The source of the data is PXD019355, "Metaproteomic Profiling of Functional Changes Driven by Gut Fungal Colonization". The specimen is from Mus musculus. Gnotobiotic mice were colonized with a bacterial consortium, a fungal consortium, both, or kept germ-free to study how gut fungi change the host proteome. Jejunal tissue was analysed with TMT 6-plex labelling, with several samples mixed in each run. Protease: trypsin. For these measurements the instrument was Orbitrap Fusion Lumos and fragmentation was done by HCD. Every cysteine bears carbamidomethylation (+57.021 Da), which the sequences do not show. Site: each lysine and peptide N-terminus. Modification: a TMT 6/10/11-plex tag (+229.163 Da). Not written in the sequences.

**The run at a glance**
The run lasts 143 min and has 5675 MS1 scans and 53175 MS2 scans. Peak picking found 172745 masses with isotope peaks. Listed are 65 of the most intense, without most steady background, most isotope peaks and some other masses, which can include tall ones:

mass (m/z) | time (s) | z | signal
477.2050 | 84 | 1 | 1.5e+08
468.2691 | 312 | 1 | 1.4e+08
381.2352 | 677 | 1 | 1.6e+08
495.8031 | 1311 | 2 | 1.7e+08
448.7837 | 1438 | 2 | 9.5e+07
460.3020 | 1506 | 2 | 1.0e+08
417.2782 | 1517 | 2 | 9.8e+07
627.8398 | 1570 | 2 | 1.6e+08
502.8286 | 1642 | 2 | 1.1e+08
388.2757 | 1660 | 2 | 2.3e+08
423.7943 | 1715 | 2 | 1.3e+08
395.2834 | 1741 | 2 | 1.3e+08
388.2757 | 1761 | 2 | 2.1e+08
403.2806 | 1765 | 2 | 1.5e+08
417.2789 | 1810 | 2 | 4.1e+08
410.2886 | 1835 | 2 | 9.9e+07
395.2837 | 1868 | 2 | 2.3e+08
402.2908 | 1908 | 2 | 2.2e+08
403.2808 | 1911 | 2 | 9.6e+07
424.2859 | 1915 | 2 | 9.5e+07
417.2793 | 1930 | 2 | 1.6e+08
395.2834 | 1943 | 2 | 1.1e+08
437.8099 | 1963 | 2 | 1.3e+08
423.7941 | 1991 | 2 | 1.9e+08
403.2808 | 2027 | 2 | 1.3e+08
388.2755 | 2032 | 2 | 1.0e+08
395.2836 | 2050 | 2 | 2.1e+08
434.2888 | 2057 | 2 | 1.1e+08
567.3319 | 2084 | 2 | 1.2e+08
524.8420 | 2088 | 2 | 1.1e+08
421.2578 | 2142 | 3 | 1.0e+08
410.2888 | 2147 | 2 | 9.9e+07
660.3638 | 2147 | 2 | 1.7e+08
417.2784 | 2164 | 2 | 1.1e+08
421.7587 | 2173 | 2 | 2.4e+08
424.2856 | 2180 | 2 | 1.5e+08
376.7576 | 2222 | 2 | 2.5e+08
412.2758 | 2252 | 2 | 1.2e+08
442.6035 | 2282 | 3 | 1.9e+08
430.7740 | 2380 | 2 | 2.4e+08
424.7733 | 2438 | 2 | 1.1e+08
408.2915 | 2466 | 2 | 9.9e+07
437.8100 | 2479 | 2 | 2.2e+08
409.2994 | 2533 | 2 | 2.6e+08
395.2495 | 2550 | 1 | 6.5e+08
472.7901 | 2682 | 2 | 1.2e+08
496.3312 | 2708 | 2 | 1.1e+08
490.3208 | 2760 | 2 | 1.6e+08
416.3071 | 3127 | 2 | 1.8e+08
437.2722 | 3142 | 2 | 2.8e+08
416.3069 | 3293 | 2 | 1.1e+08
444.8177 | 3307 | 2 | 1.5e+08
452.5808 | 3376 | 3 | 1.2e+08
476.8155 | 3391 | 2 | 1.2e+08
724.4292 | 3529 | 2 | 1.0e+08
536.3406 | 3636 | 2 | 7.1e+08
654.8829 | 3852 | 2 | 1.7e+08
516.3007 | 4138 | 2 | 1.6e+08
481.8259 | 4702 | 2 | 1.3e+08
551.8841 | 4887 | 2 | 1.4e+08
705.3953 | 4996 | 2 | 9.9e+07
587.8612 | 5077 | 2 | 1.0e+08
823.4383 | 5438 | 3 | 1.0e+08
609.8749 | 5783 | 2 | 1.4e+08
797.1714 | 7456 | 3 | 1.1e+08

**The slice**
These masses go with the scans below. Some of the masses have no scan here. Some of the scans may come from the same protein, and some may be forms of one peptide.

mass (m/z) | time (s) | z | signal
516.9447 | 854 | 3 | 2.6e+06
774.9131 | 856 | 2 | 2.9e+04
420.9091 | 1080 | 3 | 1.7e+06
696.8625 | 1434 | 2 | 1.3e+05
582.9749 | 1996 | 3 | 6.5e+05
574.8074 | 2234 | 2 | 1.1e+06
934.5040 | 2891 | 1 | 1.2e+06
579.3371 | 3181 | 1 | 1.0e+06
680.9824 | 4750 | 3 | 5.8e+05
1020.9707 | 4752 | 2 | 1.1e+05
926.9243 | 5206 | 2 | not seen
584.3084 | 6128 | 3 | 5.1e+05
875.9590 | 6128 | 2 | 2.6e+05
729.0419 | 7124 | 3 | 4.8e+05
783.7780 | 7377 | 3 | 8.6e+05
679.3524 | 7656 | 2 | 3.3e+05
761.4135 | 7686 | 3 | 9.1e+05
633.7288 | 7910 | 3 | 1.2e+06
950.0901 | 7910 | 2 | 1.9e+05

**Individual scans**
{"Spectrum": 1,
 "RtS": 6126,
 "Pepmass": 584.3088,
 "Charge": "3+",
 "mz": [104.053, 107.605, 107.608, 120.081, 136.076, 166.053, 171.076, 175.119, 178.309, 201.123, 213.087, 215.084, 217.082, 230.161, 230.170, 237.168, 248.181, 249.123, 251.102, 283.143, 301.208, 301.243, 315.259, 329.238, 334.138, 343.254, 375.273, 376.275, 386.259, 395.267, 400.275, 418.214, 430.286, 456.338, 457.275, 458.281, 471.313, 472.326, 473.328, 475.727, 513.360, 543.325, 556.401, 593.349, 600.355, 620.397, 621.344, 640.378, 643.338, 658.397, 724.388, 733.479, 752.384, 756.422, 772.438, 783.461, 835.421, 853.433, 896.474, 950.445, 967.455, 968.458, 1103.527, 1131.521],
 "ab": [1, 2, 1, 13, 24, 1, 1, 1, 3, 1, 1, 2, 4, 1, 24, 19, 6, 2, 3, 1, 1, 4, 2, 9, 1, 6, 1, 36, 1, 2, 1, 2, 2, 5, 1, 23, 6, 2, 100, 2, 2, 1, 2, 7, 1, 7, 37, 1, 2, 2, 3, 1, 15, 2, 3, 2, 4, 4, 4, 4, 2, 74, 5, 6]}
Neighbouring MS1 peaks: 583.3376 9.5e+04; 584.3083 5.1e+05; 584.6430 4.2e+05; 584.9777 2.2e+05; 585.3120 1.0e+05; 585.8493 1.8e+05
Best candidate: VEYMTDYFPK (confident)
Source protein: Ectonucleotide pyrophosphatase/phosphodiesterase family member 3 (Enpp3, Q6DYE8)
Labelled peaks:
104.053: imm(M)
120.081: imm(F)
136.076: imm(Y)
217.082: int. TD
230.170: cleaved tag
237.168: y2²⁺
301.243: a1
329.238: b1
376.275: y1
430.286: a2
458.281: b2
473.328: y2
593.349: a3
620.397: y3
621.344: b3
724.388: a4
752.384: b4
783.461: y4
835.421: b5-H2O
853.433: b5
950.445: b6-H2O
968.458: b6
1103.527: a7
1131.521: b7

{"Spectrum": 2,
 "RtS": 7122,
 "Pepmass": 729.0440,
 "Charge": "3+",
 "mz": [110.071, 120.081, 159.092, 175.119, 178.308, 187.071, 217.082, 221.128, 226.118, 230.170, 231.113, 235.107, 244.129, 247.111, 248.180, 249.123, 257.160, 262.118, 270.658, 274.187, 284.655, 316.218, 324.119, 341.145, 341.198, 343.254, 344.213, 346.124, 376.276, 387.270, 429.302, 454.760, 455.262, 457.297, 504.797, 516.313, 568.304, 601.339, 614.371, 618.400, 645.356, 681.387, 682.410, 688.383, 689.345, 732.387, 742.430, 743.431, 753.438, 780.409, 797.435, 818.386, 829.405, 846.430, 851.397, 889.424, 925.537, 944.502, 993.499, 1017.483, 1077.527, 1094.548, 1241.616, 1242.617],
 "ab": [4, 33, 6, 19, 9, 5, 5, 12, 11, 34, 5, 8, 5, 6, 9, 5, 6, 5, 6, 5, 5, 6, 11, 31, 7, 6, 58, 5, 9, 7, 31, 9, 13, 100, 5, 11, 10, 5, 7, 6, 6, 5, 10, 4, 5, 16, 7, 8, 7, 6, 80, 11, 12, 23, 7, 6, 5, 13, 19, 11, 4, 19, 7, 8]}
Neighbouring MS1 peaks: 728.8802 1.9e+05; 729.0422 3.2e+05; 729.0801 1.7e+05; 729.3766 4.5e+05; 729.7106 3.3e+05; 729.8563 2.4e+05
Best candidate: NIPQDFFTFNSEEIVR (confident)
Source protein: Ectonucleotide pyrophosphatase/phosphodiesterase family member 3 (Enpp3, Q6DYE8)
Labelled peaks:
120.081: imm(F)
175.119: y1
217.082: int. SE
221.128: int. FT-CO
226.118: int. PQ
230.170: cleaved tag
231.113: int. FT-H2O
249.123: int. FT
257.160: y2-NH3
262.118: int. FN
274.187: y2
316.218: a1
341.145: int. PQD
344.213: b1
346.124: int. SEE
387.270: y3
429.302: a2
457.297: b2
516.313: y4
645.356: y5
682.410: b4
732.387: y6
780.409: b5-NH3
797.435: b5
829.405: y7-NH3
846.430: y7
944.502: b6
993.499: y8
1077.527: y9-NH3
1094.548: y9
1241.616: y10
1242.617: y10+i

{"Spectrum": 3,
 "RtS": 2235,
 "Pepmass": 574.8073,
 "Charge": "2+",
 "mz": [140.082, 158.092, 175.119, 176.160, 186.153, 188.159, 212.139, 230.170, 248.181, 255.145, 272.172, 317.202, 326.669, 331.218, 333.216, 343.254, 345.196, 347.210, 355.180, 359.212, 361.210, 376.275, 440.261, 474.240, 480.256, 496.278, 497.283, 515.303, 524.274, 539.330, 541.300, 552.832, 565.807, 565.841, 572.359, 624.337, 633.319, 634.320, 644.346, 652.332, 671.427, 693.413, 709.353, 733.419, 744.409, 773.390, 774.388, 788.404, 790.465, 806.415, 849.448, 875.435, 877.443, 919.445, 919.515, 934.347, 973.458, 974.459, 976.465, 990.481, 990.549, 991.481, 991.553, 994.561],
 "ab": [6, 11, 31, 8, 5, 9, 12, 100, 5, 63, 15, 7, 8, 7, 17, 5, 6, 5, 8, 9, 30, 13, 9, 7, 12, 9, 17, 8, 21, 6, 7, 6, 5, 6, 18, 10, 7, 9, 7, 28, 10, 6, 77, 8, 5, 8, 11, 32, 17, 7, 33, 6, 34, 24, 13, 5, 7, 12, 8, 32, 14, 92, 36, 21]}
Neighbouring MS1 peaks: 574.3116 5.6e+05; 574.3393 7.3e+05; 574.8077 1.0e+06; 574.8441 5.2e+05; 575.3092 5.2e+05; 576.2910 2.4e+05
Best candidate: MYQGPAPR (confident)
Source protein: Ectonucleotide pyrophosphatase/phosphodiesterase family member 3 (Enpp3, Q6DYE8)
Labelled peaks:
158.092: y1-NH3
175.119: y1
230.170: cleaved tag
255.145: y2-NH3
272.172: y2
333.216: a1
361.210: b1
440.261: y4
480.256: y5-NH3
496.278: a2
497.283: y5
524.274: b2
565.807: parent-H2O²⁺
624.337: a3
634.320: b3-H2O
652.332: b3
709.353: b4
788.404: y7
849.448: a6
877.443: b6

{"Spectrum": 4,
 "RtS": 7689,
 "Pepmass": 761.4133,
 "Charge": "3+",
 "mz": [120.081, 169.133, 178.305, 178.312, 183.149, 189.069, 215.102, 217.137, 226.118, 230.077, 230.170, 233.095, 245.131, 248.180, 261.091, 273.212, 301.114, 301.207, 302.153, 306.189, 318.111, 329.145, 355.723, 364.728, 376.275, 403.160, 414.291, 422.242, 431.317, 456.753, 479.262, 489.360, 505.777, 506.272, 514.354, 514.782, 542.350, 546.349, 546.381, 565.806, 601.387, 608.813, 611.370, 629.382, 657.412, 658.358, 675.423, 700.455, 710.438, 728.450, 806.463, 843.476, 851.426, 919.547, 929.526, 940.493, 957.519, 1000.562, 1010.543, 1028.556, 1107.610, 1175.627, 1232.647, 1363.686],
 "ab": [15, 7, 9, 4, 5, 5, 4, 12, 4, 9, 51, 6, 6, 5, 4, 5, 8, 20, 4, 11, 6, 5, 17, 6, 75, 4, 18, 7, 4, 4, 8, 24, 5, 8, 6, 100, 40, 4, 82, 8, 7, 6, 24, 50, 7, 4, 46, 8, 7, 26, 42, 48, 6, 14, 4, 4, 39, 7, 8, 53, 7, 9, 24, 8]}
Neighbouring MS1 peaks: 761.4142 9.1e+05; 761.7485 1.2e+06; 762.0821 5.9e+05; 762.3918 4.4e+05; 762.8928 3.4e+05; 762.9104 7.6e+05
Best candidate: ALQSVDNAFGMLMEGLK (confident)
Source protein: Ectonucleotide pyrophosphatase/phosphodiesterase family member 3 (Enpp3, Q6DYE8)
Labelled peaks:
120.081: imm(F)
189.069: int. GM
215.102: int. VD
217.137: int. ML-CO
230.077: int. DN
230.170: cleaved tag
233.095: int. ME-CO
245.131: int. ML
261.091: int. ME
273.212: a1
301.114: int. DNA
301.207: b1
302.153: int. GML
318.111: int. MEG
329.145: int. VDN
376.275: y1
414.291: b2
489.360: y2
514.354: a3
542.350: b3
546.381: y3
601.387: a4
611.370: b4-H2O
629.382: b4
657.412: y4-H2O
675.423: y4
700.455: a5
710.438: b5-H2O
728.450: b5
806.463: y5
843.476: b6
919.547: y6
929.526: a7
940.493: b7-NH3
957.519: b7
1000.562: a8
1010.543: b8-H2O
1028.556: b8
1107.610: y8
1175.627: b9
1232.647: b10
1363.686: b11

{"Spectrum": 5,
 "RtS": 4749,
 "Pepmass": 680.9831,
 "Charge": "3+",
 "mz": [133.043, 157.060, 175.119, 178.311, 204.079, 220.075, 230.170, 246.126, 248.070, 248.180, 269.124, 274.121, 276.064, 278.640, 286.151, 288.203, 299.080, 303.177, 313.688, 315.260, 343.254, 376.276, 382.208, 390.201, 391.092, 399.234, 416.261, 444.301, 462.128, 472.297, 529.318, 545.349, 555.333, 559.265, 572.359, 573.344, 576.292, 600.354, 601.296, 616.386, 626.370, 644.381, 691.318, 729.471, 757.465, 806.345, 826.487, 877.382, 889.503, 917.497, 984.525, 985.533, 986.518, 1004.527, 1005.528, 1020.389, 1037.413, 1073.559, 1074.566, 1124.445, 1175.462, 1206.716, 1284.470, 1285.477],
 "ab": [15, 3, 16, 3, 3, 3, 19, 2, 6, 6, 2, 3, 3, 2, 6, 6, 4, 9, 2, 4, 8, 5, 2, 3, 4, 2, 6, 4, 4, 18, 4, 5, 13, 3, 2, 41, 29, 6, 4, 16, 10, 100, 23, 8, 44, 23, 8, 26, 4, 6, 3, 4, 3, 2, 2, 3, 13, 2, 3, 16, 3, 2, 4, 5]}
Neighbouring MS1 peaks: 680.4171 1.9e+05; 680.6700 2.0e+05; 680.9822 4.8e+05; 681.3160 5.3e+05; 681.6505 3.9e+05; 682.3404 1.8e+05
Best candidate: LETALCSCADDCLQR (confident)
Source protein: Ectonucleotide pyrophosphatase/phosphodiesterase family member 3 (Enpp3, Q6DYE8)
Labelled peaks:
133.043: imm(C(cam))
175.119: y1
220.075: int. CS-CO
230.170: cleaved tag
246.126: int. LC-CO
248.070: int. CS
274.121: int. LC
276.064: int. DC
286.151: y2-NH3
303.177: y2
315.260: a1
343.254: b1
391.092: int. DDC
399.234: y3-NH3
416.261: y3
444.301: a2
462.128: int. CADD
472.297: b2
545.349: a3
555.333: b3-H2O
559.265: y4-NH3
573.344: b3
576.292: y4
616.386: a4
626.370: b4-H2O
644.381: b4
691.318: y5
729.471: a5
757.465: b5
806.345: y6
877.382: y7
889.503: a6
917.497: b6
986.518: b7-H2O
1004.527: b7
1005.528: b7+i
1020.389: y8-NH3
1037.413: y8
1124.445: y9
1284.470: y10
1285.477: y10+i

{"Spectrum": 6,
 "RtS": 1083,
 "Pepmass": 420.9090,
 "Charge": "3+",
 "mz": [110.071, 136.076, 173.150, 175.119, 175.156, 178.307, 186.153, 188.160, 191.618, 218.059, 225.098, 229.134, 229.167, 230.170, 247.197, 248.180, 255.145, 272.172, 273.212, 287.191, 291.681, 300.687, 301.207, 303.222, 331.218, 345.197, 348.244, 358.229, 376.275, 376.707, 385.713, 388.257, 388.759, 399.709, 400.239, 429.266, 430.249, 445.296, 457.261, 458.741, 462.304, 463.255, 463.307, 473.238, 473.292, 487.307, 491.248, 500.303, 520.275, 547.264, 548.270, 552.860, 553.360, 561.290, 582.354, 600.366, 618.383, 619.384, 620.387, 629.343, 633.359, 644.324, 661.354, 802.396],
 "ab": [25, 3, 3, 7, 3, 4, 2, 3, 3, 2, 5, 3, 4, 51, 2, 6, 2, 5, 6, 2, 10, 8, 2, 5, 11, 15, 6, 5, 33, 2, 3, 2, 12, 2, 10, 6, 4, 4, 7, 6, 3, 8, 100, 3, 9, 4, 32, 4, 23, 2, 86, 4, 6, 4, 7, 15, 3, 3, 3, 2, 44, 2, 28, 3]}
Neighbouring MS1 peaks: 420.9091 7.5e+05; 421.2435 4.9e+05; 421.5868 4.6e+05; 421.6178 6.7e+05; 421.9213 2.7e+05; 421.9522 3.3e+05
Best candidate: TCGIHSK (confident)
Source protein: Ectonucleotide pyrophosphatase/phosphodiesterase family member 3 (Enpp3, Q6DYE8)
Labelled peaks:
110.071: imm(H)
218.059: int. CG
225.098: int. HS
230.170: cleaved tag
291.681: y3-H2O²⁺
300.687: y3²⁺
303.222: a1
331.218: b1
376.275: y1
399.709: b5²⁺
445.296: y2-H2O
463.255: a2
463.307: y2
473.238: b2-H2O
491.248: b2
520.275: a3
548.270: b3
582.354: y3-H2O
600.366: y3
633.359: a4
661.354: b4

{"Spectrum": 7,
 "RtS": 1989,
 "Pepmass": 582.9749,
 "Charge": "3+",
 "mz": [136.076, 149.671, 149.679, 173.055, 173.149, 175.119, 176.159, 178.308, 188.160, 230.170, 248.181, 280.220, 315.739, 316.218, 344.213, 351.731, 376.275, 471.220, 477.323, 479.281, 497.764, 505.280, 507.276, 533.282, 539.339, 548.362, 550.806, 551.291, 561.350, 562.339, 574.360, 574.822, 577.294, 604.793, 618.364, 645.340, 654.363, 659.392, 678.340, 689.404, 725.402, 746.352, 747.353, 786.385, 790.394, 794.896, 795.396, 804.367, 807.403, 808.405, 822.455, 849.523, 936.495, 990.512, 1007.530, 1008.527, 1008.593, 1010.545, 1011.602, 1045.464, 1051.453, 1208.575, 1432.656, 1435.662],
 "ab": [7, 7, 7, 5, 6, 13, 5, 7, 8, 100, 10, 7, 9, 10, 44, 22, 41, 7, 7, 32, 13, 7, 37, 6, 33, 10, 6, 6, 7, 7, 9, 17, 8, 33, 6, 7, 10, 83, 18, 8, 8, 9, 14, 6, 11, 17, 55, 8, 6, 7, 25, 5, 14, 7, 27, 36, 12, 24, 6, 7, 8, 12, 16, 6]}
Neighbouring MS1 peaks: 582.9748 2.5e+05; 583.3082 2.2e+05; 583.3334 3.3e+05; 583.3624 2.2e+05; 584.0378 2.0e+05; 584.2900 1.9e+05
Best candidate: KDCCADYK (confident)
Source protein: Ectonucleotide pyrophosphatase/phosphodiesterase family member 3 (Enpp3, Q6DYE8)
Labelled peaks:
136.076: imm(Y)
230.170: cleaved tag
351.731: b2²⁺
376.275: y1
539.339: y2
577.294: parent-NH3³⁺
604.793: b6²⁺
654.363: y3
725.402: y4
1045.464: y6
1208.575: b6

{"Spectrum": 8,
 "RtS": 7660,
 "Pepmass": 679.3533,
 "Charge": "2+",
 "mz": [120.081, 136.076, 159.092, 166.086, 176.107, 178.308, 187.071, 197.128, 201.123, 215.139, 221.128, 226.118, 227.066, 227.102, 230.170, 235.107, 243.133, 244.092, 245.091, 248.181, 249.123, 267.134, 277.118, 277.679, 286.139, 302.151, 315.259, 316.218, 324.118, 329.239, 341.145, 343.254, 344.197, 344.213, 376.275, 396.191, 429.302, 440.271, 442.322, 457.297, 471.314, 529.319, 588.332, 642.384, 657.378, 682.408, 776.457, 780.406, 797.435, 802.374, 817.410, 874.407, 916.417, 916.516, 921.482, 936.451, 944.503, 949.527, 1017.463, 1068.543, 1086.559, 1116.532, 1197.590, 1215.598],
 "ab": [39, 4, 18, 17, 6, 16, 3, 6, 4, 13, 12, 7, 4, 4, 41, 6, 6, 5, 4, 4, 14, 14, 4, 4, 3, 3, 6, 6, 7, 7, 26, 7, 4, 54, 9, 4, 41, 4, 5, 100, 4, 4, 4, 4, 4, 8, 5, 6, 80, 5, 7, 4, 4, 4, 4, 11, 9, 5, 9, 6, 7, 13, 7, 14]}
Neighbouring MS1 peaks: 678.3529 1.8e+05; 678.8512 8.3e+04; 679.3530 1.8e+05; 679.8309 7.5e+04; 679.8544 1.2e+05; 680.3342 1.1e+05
Compared with scan 2, the neutral mass is about 827.42 Da lighter. The peaks in common include scan 2's b1, b2, b4, b5 and b6. Moved by the same mass: scan 2's y8 to 166.086 (y1 here), y9 to 267.134 (y2 here).
Best candidate: NIPQDFFTF (confident)
Source protein: Ectonucleotide pyrophosphatase/phosphodiesterase family member 3 (Enpp3, Q6DYE8)
Labelled peaks:
120.081: imm(F)
166.086: y1
226.118: int. PQ
230.170: cleaved tag
244.092: int. QD
249.123: y2-H2O
267.134: y2
316.218: a1
341.145: int. PQD
344.213: b1
396.191: y3-H2O
429.302: a2
440.271: b2-NH3
457.297: b2
682.408: b4
780.406: b5-NH3
797.435: b5
944.503: b6

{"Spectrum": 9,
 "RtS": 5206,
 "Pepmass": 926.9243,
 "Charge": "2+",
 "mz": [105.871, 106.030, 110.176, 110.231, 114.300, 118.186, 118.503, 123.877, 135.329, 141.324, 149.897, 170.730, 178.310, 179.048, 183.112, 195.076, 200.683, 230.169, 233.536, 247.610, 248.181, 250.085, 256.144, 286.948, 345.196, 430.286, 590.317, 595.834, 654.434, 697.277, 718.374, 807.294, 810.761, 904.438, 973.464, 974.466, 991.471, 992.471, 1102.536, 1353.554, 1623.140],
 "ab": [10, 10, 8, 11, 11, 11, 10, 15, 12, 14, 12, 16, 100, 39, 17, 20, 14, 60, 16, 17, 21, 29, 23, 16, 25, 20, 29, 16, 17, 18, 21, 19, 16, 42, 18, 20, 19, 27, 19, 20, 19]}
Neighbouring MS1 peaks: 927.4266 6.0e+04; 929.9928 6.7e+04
Best candidate: TVCQGESPWVTEAC (confident)
Source protein: Ectonucleotide pyrophosphatase/phosphodiesterase family member 3 (Enpp3, Q6DYE8)
Labelled peaks:
179.048: y1
230.169: cleaved tag
250.085: y2
430.286: b2
590.317: b3
718.374: b4
904.438: b6
973.464: b7-H2O
974.466: b7-H2O+i
991.471: b7

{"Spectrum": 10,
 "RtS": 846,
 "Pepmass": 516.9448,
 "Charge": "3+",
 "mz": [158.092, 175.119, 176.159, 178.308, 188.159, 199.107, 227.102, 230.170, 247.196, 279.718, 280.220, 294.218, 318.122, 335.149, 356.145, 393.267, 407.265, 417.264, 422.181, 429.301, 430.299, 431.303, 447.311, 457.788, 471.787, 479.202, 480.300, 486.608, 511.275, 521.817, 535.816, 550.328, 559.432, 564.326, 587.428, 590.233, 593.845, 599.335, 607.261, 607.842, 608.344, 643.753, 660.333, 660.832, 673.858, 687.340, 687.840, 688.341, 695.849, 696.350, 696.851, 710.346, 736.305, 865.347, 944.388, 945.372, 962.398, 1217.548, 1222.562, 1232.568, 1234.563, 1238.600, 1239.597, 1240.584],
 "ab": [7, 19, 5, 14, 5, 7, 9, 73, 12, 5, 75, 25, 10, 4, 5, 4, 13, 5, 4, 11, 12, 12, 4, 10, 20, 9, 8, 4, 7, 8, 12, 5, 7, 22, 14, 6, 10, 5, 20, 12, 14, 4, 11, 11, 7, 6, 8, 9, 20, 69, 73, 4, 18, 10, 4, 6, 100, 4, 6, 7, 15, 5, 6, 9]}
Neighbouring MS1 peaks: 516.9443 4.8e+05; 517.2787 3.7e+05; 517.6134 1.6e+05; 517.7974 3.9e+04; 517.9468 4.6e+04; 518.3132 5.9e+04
Best candidate: KPEEQGSCR (confident)
Source protein: Ectonucleotide pyrophosphatase/phosphodiesterase family member 3 (Enpp3, Q6DYE8)
Labelled peaks:
158.092: y1-NH3
175.119: y1
230.170: cleaved tag
294.218: b1²⁺
318.122: y2-NH3
335.149: y2
356.145: int. PEE
407.265: b3²⁺
422.181: y3
471.787: b4²⁺
479.202: y4
511.275: parent-NH3³⁺
535.816: b5²⁺
559.432: a1
564.326: b6²⁺
587.428: b1
590.233: y5-NH3
599.335: b7-NH3²⁺
607.261: y5
607.842: b7²⁺
608.344: b7²⁺+i
736.305: y6
865.347: y7
944.388: y8-H2O
945.372: y8-NH3
962.398: y8

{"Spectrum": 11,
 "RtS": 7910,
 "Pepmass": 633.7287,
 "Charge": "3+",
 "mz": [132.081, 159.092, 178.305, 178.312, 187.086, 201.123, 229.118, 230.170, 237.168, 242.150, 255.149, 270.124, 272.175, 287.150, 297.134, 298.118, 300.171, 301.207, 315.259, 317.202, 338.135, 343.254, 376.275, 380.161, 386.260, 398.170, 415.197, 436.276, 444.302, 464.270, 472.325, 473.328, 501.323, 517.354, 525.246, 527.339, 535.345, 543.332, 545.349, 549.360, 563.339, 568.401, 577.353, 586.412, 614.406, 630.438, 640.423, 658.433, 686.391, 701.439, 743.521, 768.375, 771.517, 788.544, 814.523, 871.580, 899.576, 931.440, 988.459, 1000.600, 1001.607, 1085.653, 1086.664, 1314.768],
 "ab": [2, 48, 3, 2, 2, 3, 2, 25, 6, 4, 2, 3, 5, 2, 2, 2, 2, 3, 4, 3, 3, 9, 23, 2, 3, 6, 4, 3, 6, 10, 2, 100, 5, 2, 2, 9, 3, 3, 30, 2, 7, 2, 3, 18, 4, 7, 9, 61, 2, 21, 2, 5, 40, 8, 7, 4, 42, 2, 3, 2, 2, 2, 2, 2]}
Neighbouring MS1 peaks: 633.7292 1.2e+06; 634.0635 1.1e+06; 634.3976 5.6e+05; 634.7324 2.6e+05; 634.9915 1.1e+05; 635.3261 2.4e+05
Best candidate: ITTLLQWLDLPK (confident)
Source protein: Ectonucleotide pyrophosphatase/phosphodiesterase family member 3 (Enpp3, Q6DYE8)
Labelled peaks:
159.092: imm(W)
201.123: int. LD-CO
229.118: int. LD
230.170: cleaved tag
237.168: y2²⁺
242.150: int. LQ
272.175: int. WL-CO
300.171: int. WL
315.259: a1
343.254: b1
376.275: y1
415.197: int. WLD
444.302: b2
473.328: y2
517.354: a3
527.339: b3-H2O
545.349: b3
568.401: y3-H2O
586.412: y3
630.438: a4
640.423: b4-H2O
658.433: b4
701.439: y4
743.521: a5
771.517: b5
814.523: y5
871.580: a6
899.576: b6
1000.600: y6
1001.607: y6+i
1085.653: b7
1086.664: b7+i

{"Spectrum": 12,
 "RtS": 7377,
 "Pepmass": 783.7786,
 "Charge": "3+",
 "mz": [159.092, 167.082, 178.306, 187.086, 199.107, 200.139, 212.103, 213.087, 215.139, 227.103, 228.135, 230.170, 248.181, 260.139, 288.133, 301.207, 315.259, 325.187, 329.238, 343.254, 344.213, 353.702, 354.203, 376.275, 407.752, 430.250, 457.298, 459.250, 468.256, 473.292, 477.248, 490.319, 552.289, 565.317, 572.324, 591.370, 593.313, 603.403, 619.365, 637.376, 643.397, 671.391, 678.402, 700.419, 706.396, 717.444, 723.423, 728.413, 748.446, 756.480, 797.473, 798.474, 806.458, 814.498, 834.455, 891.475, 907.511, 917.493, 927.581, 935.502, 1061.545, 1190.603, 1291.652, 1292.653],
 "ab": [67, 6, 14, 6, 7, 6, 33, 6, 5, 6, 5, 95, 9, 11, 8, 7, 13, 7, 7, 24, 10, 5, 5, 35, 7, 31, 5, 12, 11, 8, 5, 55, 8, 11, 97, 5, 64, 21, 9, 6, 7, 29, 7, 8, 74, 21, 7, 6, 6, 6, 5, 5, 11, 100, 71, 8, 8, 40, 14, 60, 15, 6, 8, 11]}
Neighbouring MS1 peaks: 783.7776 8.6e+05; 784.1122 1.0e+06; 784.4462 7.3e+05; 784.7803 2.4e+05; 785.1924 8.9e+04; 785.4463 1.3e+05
Best candidate: AEYLQTWSTLLPNINK (confident)
Source protein: Ectonucleotide pyrophosphatase/phosphodiesterase family member 3 (Enpp3, Q6DYE8)
Labelled peaks:
159.092: imm(W)
200.139: int. NI-CO
212.103: int. PN
215.139: int. TL
228.135: int. NI
230.170: cleaved tag
260.139: int. TW-CO
288.133: int. TW
301.207: b1
325.187: int. LPN
376.275: y1
407.752: y5²⁺
430.250: b2
473.292: y2-NH3
490.319: y2
565.317: a3
593.313: b3
603.403: y3
678.402: a4
700.419: y4-NH3
706.396: b4
717.444: y4
797.473: y5-NH3
806.458: a5
814.498: y5
834.455: b5
907.511: a6
917.493: b6-H2O
927.581: y6
935.502: b6
1190.603: b8-H2O
1291.652: b9-H2O
1292.653: b9-H2O+i

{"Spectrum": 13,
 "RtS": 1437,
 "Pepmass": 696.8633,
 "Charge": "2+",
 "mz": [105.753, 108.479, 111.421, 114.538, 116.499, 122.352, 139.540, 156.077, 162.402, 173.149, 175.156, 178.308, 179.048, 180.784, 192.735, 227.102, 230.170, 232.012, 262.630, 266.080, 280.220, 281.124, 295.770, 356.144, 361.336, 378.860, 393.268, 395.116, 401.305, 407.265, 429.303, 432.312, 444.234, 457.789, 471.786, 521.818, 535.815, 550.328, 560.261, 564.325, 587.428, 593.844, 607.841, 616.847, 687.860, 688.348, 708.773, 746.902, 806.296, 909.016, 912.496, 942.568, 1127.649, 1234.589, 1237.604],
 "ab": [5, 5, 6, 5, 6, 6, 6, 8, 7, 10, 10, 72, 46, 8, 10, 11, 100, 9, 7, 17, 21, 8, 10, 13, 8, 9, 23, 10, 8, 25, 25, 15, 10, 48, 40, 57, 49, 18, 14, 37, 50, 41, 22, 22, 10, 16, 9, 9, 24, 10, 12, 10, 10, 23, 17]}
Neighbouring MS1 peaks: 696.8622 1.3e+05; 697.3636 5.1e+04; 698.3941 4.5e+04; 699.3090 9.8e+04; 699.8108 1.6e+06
Compared with scan 10, this peptide measures about 156.10 Da lighter. The peaks in common include that scan's b1, b4²⁺, b5²⁺, b6²⁺ and b7²⁺. Moved by the same mass: that scan's y2 to 179.048 (y1 here), y3 to 266.080 (y2 here), y8 to 806.296 (y7 here).
Best candidate: KPEEQGSC (probable)
Source protein: Ectonucleotide pyrophosphatase/phosphodiesterase family member 3 (Enpp3, Q6DYE8)
Labelled peaks:
179.048: y1
230.170: cleaved tag
266.080: y2
356.144: int. PEE
471.786: b4²⁺
535.815: b5²⁺
564.325: b6²⁺
587.428: b1
607.841: b7²⁺
687.860: parent-H2O²⁺
688.348: parent-NH3²⁺
806.296: y7
942.568: b4
1127.649: b6

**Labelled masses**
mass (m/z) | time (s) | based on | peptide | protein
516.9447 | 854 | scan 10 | KPEEQGSCR | Enpp3
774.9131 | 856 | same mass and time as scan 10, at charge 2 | KPEEQGSCR | Enpp3
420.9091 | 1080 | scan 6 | TCGIHSK | Enpp3
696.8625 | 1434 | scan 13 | KPEEQGSC | Enpp3
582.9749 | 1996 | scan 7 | KDCCADYK | Enpp3
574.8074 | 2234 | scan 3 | MYQGPAPR | Enpp3
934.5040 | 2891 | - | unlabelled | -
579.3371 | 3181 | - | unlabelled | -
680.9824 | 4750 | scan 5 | LETALCSCADDCLQR | Enpp3
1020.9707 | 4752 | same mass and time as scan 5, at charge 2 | LETALCSCADDCLQR | Enpp3
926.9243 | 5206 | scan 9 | TVCQGESPWVTEAC | Enpp3
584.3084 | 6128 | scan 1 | VEYMTDYFPK | Enpp3
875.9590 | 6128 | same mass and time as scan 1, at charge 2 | VEYMTDYFPK | Enpp3
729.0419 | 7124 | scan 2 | NIPQDFFTFNSEEIVR | Enpp3
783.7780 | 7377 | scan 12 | AEYLQTWSTLLPNINK | Enpp3
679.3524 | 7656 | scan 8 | NIPQDFFTF | Enpp3
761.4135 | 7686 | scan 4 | ALQSVDNAFGMLMEGLK | Enpp3
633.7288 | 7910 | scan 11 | ITTLLQWLDLPK | Enpp3
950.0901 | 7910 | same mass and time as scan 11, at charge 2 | ITTLLQWLDLPK | Enpp3

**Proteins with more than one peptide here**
- Scans 1, 2, 3, 4, 5, 6, 7, 8, 9, 10, 11, 12 and 13: 13 peptides of Ectonucleotide pyrophosphatase/phosphodiesterase family member 3 (Enpp3, Q6DYE8). These scans cover residues 47-55, 108-144, 171-186, 189-195, 299-310, 341-357, 383-392, 397-404 and 409-424 of its 874 residues.